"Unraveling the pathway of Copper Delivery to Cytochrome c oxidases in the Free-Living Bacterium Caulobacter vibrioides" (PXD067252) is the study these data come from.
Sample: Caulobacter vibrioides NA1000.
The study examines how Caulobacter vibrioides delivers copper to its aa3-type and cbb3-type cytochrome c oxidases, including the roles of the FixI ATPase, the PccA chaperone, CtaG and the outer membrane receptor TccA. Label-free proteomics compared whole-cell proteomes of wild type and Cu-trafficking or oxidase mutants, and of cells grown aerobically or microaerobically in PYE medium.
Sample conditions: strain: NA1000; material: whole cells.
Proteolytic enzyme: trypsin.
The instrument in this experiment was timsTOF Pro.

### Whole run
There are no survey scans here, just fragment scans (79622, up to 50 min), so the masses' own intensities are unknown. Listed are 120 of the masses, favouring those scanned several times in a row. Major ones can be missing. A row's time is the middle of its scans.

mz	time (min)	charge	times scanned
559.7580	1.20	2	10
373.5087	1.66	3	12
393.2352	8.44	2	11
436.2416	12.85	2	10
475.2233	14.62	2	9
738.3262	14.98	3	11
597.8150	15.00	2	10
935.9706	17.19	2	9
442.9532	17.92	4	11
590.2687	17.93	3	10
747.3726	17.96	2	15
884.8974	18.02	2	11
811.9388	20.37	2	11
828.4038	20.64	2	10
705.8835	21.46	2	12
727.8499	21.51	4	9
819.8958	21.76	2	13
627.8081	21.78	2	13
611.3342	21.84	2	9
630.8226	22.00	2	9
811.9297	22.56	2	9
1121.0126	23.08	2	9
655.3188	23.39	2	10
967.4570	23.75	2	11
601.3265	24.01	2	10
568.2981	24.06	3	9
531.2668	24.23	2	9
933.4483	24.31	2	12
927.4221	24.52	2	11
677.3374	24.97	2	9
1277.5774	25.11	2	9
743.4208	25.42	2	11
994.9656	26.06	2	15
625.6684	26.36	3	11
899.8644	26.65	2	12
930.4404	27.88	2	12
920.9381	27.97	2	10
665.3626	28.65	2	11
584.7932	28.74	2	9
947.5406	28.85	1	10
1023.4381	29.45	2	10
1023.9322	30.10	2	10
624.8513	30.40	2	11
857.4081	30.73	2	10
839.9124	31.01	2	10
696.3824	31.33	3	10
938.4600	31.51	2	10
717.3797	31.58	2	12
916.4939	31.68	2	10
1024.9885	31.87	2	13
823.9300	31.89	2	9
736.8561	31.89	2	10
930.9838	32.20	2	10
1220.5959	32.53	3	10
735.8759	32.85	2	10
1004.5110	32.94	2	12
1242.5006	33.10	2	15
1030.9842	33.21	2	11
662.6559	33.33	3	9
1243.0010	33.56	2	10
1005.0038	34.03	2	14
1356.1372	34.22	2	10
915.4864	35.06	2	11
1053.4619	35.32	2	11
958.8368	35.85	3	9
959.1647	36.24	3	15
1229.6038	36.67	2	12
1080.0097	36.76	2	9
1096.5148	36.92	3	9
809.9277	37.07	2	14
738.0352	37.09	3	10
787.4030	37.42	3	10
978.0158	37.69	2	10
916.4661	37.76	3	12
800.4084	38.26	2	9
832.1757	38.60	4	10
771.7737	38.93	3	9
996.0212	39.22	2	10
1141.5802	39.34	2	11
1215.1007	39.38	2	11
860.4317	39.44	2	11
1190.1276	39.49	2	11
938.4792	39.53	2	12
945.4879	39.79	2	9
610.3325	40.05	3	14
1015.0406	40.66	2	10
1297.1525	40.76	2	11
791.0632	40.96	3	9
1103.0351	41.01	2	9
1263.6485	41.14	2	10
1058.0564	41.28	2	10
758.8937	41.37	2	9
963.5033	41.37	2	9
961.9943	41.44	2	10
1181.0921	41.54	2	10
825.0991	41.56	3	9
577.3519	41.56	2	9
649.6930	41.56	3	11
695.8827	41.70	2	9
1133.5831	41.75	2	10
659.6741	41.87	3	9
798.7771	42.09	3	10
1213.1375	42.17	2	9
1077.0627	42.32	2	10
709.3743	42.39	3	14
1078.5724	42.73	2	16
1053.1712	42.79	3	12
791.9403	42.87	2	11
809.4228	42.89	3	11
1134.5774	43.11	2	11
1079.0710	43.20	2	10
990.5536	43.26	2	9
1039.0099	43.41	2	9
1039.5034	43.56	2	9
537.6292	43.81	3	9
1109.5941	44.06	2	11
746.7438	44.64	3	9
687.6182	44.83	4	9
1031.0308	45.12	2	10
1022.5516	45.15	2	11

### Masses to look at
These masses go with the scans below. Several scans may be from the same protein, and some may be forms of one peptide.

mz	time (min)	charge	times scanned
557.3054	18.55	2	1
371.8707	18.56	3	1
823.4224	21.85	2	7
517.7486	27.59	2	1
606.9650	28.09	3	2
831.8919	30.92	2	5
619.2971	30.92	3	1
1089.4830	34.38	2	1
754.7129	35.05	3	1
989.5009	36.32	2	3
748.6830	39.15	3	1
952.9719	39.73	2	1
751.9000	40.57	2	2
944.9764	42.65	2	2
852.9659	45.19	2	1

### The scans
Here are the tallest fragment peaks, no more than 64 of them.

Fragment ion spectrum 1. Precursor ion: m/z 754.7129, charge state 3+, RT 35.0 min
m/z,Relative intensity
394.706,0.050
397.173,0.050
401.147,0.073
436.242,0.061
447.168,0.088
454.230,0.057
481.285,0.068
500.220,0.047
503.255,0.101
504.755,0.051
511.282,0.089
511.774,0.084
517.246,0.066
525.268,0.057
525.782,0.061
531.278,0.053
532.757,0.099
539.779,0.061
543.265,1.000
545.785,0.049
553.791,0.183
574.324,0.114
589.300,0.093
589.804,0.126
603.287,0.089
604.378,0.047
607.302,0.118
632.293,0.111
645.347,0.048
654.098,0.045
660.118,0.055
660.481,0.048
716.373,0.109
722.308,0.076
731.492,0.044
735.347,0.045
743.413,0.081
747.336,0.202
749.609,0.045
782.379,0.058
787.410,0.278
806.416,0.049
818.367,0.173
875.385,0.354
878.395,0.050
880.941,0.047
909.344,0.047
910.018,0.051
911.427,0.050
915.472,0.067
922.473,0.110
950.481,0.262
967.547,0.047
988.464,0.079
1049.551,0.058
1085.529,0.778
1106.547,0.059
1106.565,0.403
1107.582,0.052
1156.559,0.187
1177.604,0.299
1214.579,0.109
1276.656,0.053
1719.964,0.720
Matched peaks: {"y4": 503.26, "y5": 632.29, "y6": 747.34, "y7": 818.37, "y8": 875.39, "y9": 988.46, "y10": 1085.53, "y10 2+": 543.27, "y11": 1156.56, "y12 2+": 607.30, "b6": 603.29, "b7": 716.37, "b8": 787.41, "b9": 950.48, "b10": 1049.55, "b10 2+": 525.27, "b11": 1106.57, "b11 2+": 553.79, "b12": 1177.60, "b12 2+": 589.30, "a9": 922.47, "PLGAD internal": 454.23, "b12 2+ iso1": 589.80}
Top hit: APHEPAIAYVGAPLGADEEAQR
Chance of being right: 0.99
Source protein: tRNA synthetase class I, catalytic domain protein (CCNA_02288, A0A0H3CAA8)

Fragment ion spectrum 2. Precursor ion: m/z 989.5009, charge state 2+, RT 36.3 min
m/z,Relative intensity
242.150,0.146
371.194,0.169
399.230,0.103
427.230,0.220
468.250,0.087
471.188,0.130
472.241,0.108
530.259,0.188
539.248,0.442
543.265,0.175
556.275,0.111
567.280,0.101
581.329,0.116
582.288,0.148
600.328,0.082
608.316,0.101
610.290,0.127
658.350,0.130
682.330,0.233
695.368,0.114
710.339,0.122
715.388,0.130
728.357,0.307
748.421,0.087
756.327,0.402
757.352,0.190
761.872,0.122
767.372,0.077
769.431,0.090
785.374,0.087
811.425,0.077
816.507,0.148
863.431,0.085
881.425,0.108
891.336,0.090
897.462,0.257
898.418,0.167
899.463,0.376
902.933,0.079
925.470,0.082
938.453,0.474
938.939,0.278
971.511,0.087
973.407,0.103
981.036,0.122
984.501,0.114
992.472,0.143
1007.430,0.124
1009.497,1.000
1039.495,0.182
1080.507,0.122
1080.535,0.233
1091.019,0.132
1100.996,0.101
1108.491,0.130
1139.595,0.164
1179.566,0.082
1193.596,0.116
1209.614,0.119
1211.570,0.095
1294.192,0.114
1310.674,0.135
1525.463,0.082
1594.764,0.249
Matched peaks: {"y7": 756.33, "y9": 1009.50, "y10": 1080.54, "y11": 1193.60, "b5": 427.23, "b6": 556.28, "b8": 728.36, "b9": 785.37, "y9-NH3": 992.47, "b6-NH3": 539.25, "b7-NH3": 610.29, "b8-H2O": 710.34, "b9-H2O": 767.37, "b10-NH3": 881.43, "AGL internal": 242.15, "AGLE internal": 371.19}
Top hit: NAAGLEATGIAPRPPAIDDE
Chance of being right: 0.90
Source protein: Palmitoyl-protein thioesterase ABHD10, mitochondrial (CCNA_01105, A0A0H3C5J8)

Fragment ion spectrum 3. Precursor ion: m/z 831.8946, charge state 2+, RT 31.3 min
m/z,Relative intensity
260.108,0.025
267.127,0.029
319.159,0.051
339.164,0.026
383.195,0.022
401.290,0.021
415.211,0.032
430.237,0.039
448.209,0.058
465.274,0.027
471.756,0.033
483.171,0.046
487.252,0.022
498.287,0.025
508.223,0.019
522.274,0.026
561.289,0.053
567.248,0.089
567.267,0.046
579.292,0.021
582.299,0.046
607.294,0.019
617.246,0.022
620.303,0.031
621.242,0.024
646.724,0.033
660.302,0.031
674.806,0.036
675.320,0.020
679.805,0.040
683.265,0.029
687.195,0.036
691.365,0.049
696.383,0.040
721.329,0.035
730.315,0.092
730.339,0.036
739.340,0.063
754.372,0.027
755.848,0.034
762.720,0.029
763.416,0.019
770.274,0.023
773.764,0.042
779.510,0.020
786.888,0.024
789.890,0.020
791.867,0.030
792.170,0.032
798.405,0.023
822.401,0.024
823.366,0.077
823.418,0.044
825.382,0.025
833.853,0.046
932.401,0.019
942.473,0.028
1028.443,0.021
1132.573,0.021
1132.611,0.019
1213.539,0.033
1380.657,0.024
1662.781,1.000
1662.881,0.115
Matched peaks: {"y3": 319.16, "y4": 448.21, "y5": 561.29, "y6": 721.33, "y11 2+": 674.81, "b5": 567.25, "b6": 730.32, "b8": 942.47, "b12 2+": 730.34, "b7-H2O": 825.38, "precursor-NH3 2+": 823.37, "precursor": 1662.78}
Top hit: SVQHDYIVC(cam)LEDGK
Chance of being right: 0.99
Source protein: ROS/MUCR transcriptional regulator (CCNA_01418, A0A0H3C7B0)

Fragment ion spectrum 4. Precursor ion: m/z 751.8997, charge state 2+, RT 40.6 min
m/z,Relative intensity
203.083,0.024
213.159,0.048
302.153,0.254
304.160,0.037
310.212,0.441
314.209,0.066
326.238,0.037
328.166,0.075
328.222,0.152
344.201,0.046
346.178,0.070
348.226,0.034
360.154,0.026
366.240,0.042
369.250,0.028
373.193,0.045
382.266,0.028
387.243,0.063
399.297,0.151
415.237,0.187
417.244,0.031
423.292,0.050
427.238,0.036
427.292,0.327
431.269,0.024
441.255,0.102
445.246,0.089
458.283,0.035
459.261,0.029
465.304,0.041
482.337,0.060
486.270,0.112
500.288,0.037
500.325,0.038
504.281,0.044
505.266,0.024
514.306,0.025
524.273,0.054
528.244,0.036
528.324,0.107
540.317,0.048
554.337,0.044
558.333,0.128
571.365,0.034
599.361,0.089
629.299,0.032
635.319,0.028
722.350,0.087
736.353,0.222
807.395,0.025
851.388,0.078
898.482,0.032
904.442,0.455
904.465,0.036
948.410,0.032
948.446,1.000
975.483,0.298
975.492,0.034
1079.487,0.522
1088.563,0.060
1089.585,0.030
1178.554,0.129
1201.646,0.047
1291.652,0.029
Matched peaks: {"y4": 524.27, "y6": 736.35, "y7": 807.40, "y8": 904.44, "y9": 975.48, "y10": 1088.56, "y11": 1201.65, "b2": 203.08, "b3": 302.15, "b4": 415.24, "b5": 528.32, "b6": 599.36, "a4": 387.24, "a5": 500.33, "a6": 571.37, "MVL internal": 344.20, "PDF internal": 360.15, "PAPDF internal": 528.24, "PAPDFT internal": 629.30}
Top hit: AMVLIAPAPDFTEK
Chance of being right: 0.99
Source protein: Palmitoyl-protein thioesterase ABHD10, mitochondrial (CCNA_01105, A0A0H3C5J8)

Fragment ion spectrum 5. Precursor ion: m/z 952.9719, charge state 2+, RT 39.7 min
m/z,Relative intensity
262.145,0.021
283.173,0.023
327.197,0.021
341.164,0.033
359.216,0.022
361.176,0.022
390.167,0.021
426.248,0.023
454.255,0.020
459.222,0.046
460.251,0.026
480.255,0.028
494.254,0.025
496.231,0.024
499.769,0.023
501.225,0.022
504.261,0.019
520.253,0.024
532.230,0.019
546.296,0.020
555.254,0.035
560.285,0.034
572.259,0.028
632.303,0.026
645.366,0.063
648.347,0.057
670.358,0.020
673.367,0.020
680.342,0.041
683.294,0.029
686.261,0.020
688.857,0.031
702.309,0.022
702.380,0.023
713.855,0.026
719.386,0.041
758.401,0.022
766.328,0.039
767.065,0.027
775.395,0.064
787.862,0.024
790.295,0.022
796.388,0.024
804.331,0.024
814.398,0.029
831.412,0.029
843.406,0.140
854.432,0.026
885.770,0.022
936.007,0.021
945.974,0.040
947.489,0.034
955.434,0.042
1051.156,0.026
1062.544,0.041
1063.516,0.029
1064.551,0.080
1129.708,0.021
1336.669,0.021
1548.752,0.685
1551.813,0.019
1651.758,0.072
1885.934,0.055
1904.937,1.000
Matched peaks: {"y4": 480.26, "y6": 648.35, "y7": 719.39, "y10": 1062.54, "y14": 1548.75, "y15 2+": 831.41, "b6": 680.34, "b7": 843.41, "precursor": 1904.94, "PEY internal": 390.17}
Top hit: WGLPPEYPM(ox)VAPAYAAR
Chance of being right: 0.90
Source protein: ROS/MUCR transcriptional regulator (CCNA_01418, A0A0H3C7B0)

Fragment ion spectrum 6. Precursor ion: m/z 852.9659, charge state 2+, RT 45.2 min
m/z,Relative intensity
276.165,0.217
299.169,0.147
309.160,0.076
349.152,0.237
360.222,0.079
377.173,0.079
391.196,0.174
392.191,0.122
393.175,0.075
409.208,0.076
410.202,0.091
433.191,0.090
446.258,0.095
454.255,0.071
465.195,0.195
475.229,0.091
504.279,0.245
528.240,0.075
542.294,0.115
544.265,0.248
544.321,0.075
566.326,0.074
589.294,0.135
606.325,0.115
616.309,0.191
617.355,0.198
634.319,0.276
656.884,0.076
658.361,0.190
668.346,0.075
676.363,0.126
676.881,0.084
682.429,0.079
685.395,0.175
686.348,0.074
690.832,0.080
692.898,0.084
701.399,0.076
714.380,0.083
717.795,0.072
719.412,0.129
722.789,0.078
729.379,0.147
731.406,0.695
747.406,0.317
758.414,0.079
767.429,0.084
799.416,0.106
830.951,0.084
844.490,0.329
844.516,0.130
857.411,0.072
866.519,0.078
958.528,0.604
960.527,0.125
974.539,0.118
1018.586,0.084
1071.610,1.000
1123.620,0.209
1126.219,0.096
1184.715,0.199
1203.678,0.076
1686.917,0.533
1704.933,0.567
Matched peaks: {"y2": 276.17, "y3": 391.20, "y4": 504.28, "y5": 617.36, "y6": 731.41, "y7": 844.49, "y8": 958.53, "y9": 1071.61, "y10": 1184.72, "y11 2+": 656.88, "y12 2+": 685.40, "b4": 393.18, "b6": 634.32, "b7": 747.41, "b9": 974.54, "y6-NH3": 714.38, "y12-NH3 2+": 676.88, "y13-NH3 2+": 758.41, "b6-H2O": 616.31, "b7-H2O": 729.38, "a6": 606.33, "a7": 719.41, "precursor": 1704.93, "GQL internal": 299.17, "YGQ internal": 349.15}
Top hit: ATYGQLLNLNLLDTR
Chance of being right: 0.99
Source protein: Alkaline phosphatase (CCNA_01636, A0A0H3C7W8)

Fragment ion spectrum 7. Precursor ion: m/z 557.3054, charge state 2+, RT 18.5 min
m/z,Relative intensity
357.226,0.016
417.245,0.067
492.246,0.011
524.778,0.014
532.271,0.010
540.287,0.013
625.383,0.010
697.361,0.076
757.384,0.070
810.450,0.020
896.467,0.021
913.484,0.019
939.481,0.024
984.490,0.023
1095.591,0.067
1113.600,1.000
Matched peaks: {"y3": 417.25, "y4": 532.27, "y6": 757.38, "y7": 913.48, "b3": 357.23, "b6": 697.36, "b7": 810.45, "b8": 939.48, "y7-NH3": 896.47, "y8-NH3 2+": 492.25, "precursor": 1113.60}
Top hit: LSRPQDLER
Chance of being right: 0.99
Source protein: Palmitoyl-protein thioesterase ABHD10, mitochondrial (CCNA_01105, A0A0H3C5J8)

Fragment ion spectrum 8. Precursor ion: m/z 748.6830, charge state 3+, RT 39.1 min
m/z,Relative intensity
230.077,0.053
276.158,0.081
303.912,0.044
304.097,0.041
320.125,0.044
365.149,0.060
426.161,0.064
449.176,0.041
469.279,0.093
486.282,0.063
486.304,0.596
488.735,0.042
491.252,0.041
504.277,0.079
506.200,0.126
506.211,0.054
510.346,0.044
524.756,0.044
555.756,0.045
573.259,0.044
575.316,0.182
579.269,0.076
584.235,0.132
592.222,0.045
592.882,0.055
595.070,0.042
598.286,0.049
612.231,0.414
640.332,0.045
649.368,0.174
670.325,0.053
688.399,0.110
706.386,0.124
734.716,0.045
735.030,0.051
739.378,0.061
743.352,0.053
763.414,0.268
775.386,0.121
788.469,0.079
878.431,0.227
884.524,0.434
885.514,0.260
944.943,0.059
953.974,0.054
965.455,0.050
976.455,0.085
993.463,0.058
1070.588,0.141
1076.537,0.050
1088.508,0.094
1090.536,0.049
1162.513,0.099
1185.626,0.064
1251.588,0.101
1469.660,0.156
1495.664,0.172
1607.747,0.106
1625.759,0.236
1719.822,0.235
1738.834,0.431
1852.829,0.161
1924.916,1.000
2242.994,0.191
Matched peaks: {"y4": 486.30, "y5": 649.37, "y6": 706.39, "y7": 763.41, "y8": 878.43, "y9": 993.46, "y13": 1469.66, "y14": 1625.76, "y15": 1738.83, "y16": 1924.92, "b3": 320.13, "b4": 506.20, "b6": 775.39, "b9": 1088.51, "b10": 1251.59, "y4-NH3": 469.28, "y14-H2O": 1607.75, "y16-H2O 2+": 953.97, "DGG internal": 230.08, "PSEYD internal": 592.22}
Top hit: DGFWIRPSEYDDGGYPITR
Chance of being right: 0.99
Source protein: Palmitoyl-protein thioesterase ABHD10, mitochondrial (CCNA_01105, A0A0H3C5J8)
Likely also present: YFDGEPVIAEISR/2 at m/z 748.37, with y4 504.28, y5 575.32, b5 612.23, y6 688.40, y8 884.52, y10 1070.59

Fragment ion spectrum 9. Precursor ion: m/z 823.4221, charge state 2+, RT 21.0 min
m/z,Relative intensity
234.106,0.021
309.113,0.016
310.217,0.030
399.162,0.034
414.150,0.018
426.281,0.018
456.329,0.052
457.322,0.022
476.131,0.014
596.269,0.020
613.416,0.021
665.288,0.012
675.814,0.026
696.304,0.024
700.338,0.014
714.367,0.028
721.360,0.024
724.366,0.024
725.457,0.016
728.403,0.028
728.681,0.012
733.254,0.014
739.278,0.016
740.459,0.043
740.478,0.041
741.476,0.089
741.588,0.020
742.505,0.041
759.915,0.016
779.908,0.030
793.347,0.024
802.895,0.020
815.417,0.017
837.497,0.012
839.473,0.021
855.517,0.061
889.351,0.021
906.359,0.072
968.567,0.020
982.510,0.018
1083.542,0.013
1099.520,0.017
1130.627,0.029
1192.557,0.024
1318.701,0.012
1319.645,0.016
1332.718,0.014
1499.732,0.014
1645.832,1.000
Matched peaks: -
Top hit: unassigned

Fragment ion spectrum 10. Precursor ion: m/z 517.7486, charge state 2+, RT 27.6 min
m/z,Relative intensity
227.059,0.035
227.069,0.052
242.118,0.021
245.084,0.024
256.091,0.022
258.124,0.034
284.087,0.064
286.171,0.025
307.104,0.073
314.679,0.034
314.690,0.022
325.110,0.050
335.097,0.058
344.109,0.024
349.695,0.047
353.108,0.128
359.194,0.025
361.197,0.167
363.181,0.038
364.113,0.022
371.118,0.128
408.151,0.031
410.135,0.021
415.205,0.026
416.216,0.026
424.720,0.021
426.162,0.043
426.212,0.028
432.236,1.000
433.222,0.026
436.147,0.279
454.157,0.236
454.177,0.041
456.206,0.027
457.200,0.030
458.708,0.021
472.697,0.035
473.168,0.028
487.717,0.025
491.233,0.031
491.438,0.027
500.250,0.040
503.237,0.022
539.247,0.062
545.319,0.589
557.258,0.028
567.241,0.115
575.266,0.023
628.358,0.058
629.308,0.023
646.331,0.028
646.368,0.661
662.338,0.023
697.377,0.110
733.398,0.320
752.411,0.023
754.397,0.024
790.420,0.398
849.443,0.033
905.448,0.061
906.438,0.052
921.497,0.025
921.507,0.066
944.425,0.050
Matched peaks: {"y2": 361.20, "y3": 432.24, "y4": 545.32, "y5": 646.37, "y6": 733.40, "y7": 790.42, "y8": 905.45, "y3-NH3": 415.21, "y5-H2O": 628.36, "y5-H2O 2+": 314.68, "b2-H2O": 227.07, "b3-H2O": 284.09, "b4-H2O": 371.12, "AW internal": 258.12, "GSTL internal": 359.19}
Top hit: EDGSTLAWR
Chance of being right: 0.99
Source protein: Palmitoyl-protein thioesterase ABHD10, mitochondrial (CCNA_01105, A0A0H3C5J8)

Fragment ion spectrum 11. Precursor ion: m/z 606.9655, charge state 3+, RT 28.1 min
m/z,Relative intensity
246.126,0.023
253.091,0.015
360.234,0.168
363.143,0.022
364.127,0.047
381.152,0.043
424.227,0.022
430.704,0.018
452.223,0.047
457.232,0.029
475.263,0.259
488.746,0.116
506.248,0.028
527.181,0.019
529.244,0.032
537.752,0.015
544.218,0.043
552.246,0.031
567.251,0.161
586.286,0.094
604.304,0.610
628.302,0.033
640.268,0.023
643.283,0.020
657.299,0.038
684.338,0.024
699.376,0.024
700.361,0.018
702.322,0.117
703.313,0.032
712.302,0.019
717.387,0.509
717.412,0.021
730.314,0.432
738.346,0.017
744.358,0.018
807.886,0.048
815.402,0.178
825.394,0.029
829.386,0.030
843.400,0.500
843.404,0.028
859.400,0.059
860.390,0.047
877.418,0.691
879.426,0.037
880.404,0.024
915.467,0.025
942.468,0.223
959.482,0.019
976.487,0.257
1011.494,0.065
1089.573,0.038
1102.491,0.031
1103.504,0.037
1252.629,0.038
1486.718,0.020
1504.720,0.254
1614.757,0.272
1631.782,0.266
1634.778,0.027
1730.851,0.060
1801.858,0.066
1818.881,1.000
Relative to scan 3, the neutral mass is about 156.10 Da heavier. Recurring here: scan 3's b5, b6 and b8. Shifted by that mass: that scan's y3 to 475.26 (y4 here), y4 to 604.30 (y5 here), y5 to 717.39 (y6 here), y6 to 877.42 (y7 here).
Matched peaks: {"y3": 360.23, "y4": 475.26, "y5": 604.30, "y6": 717.39, "y7": 877.42, "y8": 976.49, "y8 2+": 488.75, "y9": 1089.57, "y10": 1252.63, "y11 2+": 684.34, "y12": 1504.72, "b4": 452.22, "b5": 567.25, "b6": 730.31, "b7": 843.40, "b8": 942.47, "b9": 1102.49, "y5-H2O": 586.29, "y6-H2O": 699.38, "y6-NH3": 700.36, "y7-H2O": 859.40, "y7-NH3": 860.39, "y7-NH3 2+": 430.70, "y12-H2O": 1486.72, "y12-NH3 2+": 744.36, "y13-H2O": 1614.76, "y13-H2O 2+": 807.89, "b6-H2O": 712.30, "b7-H2O": 825.39, "a4": 424.23, "a6": 702.32, "a7": 815.40, "precursor": 1818.88, "HD internal": 253.09, "QHD internal": 381.15, "QHDY internal": 544.22}
Top hit: SVQHDYIVC(cam)LEDGKR
Chance of being right: 0.99
Source protein: ROS/MUCR transcriptional regulator (CCNA_01418, A0A0H3C7B0)

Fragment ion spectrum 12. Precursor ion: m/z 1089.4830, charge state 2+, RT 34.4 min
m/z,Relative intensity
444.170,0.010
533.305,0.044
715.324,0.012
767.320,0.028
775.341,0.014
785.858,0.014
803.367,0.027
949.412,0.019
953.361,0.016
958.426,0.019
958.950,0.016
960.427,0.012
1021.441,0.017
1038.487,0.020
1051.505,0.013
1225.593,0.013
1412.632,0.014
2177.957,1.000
Matched peaks: {"y5": 533.31, "y10": 1051.51, "y12": 1225.59, "y16 2+": 803.37, "y18 2+": 958.43, "b6": 767.32, "b8": 953.36, "y18-H2O 2+": 949.41, "precursor": 2177.96}
Top hit: FDYFGHGESSGAFQDGTISR
Chance of being right: 0.90
Source protein: Palmitoyl-protein thioesterase ABHD10, mitochondrial (CCNA_01105, A0A0H3C5J8)

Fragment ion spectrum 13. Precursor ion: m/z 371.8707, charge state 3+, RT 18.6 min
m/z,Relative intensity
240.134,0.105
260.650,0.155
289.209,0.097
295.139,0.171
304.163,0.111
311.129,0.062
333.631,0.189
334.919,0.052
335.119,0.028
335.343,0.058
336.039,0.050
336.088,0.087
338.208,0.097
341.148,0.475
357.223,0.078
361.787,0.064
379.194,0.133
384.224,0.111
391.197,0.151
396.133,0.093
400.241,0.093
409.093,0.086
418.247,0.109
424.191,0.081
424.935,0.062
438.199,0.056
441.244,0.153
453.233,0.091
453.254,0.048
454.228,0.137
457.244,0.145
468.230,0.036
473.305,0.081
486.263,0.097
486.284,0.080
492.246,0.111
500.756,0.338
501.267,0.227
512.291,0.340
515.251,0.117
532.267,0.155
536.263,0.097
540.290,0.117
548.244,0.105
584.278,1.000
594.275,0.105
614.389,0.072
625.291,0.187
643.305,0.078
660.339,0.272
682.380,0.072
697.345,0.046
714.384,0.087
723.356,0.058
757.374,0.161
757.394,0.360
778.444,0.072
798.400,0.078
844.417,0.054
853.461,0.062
The same neutral mass as scan 7, at another charge and at about the same time. Recurring here: scan 7's b3, y4 and y6.
Matched peaks: {"y2": 304.16, "y4": 532.27, "y5": 660.34, "y6": 757.37, "y6 2+": 379.19, "y7 2+": 457.24, "y8 2+": 500.76, "b3": 357.22, "y4-NH3": 515.25, "y5-NH3": 643.31, "y8-NH3 2+": 492.25, "PQDL internal": 454.23}
Top hit: LSRPQDLER
Chance of being right: 0.99
Source protein: Palmitoyl-protein thioesterase ABHD10, mitochondrial (CCNA_01105, A0A0H3C5J8)

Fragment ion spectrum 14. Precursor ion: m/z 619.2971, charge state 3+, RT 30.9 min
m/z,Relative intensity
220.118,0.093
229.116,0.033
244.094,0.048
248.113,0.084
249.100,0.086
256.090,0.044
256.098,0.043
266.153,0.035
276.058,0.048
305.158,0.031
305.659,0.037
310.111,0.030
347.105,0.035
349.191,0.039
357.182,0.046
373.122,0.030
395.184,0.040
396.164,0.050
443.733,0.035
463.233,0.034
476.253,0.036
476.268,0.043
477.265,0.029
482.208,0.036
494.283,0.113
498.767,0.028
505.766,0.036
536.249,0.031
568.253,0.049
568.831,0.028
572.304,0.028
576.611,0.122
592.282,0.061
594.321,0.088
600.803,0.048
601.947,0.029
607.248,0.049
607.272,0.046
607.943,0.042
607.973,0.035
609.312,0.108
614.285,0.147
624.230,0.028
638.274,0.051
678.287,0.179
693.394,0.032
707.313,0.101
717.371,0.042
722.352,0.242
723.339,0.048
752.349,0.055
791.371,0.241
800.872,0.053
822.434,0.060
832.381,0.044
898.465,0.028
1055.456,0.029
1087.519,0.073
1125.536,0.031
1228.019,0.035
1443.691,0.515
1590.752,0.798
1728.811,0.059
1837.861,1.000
Matched peaks: {"y3": 494.28, "y4": 609.31, "y4 2+": 305.16, "y8": 1087.52, "y9 2+": 600.80, "y12": 1443.69, "y12 2+": 722.35, "y13": 1590.75, "y14 3+": 576.61, "y4-NH3": 592.28, "y5-NH3": 707.31, "b2-H2O": 248.11, "b2-NH3": 249.10, "b3-H2O": 395.18, "b3-NH3": 396.16, "b6-H2O": 638.27, "b14-H2O 2+": 832.38, "LD internal": 229.12, "GGE internal": 244.09}
Top hit: QHFGGEIYSLDDYRR
Chance of being right: 0.90
Source protein: Alkaline phosphatase (CCNA_01636, A0A0H3C7W8)
Likely also present: DC(cam)AVIAEMDGR/2 at m/z 618.77, with b3 347.11, y5 607.25, y6 678.29, y7 791.37

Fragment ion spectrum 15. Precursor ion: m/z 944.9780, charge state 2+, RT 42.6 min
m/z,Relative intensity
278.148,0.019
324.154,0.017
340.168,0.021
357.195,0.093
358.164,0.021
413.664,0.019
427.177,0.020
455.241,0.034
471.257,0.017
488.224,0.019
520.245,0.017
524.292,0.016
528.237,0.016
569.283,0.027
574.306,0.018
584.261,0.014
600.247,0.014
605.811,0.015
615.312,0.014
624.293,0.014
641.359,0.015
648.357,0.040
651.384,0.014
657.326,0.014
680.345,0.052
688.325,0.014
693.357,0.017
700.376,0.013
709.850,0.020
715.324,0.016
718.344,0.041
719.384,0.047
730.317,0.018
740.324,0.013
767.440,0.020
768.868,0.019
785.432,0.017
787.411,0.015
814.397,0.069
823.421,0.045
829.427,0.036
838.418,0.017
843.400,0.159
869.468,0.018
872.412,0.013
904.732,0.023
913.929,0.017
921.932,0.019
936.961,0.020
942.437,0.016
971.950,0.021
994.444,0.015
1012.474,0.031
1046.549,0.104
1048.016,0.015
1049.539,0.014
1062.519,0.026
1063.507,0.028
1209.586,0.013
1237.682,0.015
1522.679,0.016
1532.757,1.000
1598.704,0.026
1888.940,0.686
Compared with scan 5, this peptide measures about 15.99 Da lighter. Recurring here: that scan's b6, b7, y6 and y7. Moved by the same mass, divided by the ion's charge: scan 5's y10 to 1046.55, y14 to 1532.76, y15 2+ to 823.42.
Matched peaks: {"y6": 648.36, "y7": 719.38, "y10": 1046.55, "y11": 1209.59, "y13 2+": 718.34, "y14": 1532.76, "y15 2+": 823.42, "b3": 357.20, "b6": 680.35, "b7": 843.40, "y13-NH3 2+": 709.85, "precursor": 1888.94, "PPE internal": 324.15}
Top hit: WGLPPEYPMVAPAYAAR
Chance of being right: 0.90
Source protein: ROS/MUCR transcriptional regulator (CCNA_01418, A0A0H3C7B0)

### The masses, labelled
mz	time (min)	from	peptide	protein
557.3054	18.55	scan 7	LSRPQDLER	Palmitoyl-protein thioesterase ABHD10, mitochondrial (A0A0H3C5J8)
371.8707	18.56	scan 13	LSRPQDLER	Palmitoyl-protein thioesterase ABHD10, mitochondrial (A0A0H3C5J8)
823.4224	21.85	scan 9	unassigned	-
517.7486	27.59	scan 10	EDGSTLAWR	Palmitoyl-protein thioesterase ABHD10, mitochondrial (A0A0H3C5J8)
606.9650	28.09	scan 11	SVQHDYIVC(cam)LEDGKR	ROS/MUCR transcriptional regulator (A0A0H3C7B0)
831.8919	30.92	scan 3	SVQHDYIVC(cam)LEDGK	ROS/MUCR transcriptional regulator (A0A0H3C7B0)
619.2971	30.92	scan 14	QHFGGEIYSLDDYRR	Alkaline phosphatase (A0A0H3C7W8)
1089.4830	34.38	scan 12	FDYFGHGESSGAFQDGTISR	Palmitoyl-protein thioesterase ABHD10, mitochondrial (A0A0H3C5J8)
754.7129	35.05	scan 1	APHEPAIAYVGAPLGADEEAQR	tRNA synthetase class I, catalytic domain protein (A0A0H3CAA8)
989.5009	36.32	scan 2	NAAGLEATGIAPRPPAIDDE	Palmitoyl-protein thioesterase ABHD10, mitochondrial (A0A0H3C5J8)
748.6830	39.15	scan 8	DGFWIRPSEYDDGGYPITR	Palmitoyl-protein thioesterase ABHD10, mitochondrial (A0A0H3C5J8)
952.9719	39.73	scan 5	WGLPPEYPM(ox)VAPAYAAR	ROS/MUCR transcriptional regulator (A0A0H3C7B0)
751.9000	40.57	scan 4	AMVLIAPAPDFTEK	Palmitoyl-protein thioesterase ABHD10, mitochondrial (A0A0H3C5J8)
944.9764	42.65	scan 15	WGLPPEYPMVAPAYAAR	ROS/MUCR transcriptional regulator (A0A0H3C7B0)
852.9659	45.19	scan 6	ATYGQLLNLNLLDTR	Alkaline phosphatase (A0A0H3C7W8)

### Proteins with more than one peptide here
- Scans 2, 4, 7, 8, 10, 12 and 13: 6 peptides of Palmitoyl-protein thioesterase ABHD10, mitochondrial (CCNA_01105, A0A0H3C5J8). These scans cover residues 11-19, 60-79, 121-134, 151-169, 231-239 and 271-290 of its 290 residues.
- Scans 3, 5, 11 and 15: 3 peptides of ROS/MUCR transcriptional regulator (CCNA_01418, A0A0H3C7B0). These scans cover residues 77-91 and 114-130 of its 148 residues.
- Scans 6 and 14: 2 peptides of Alkaline phosphatase (CCNA_01636, A0A0H3C7W8). These scans cover residues 212-226 and 307-321 of its 528 residues.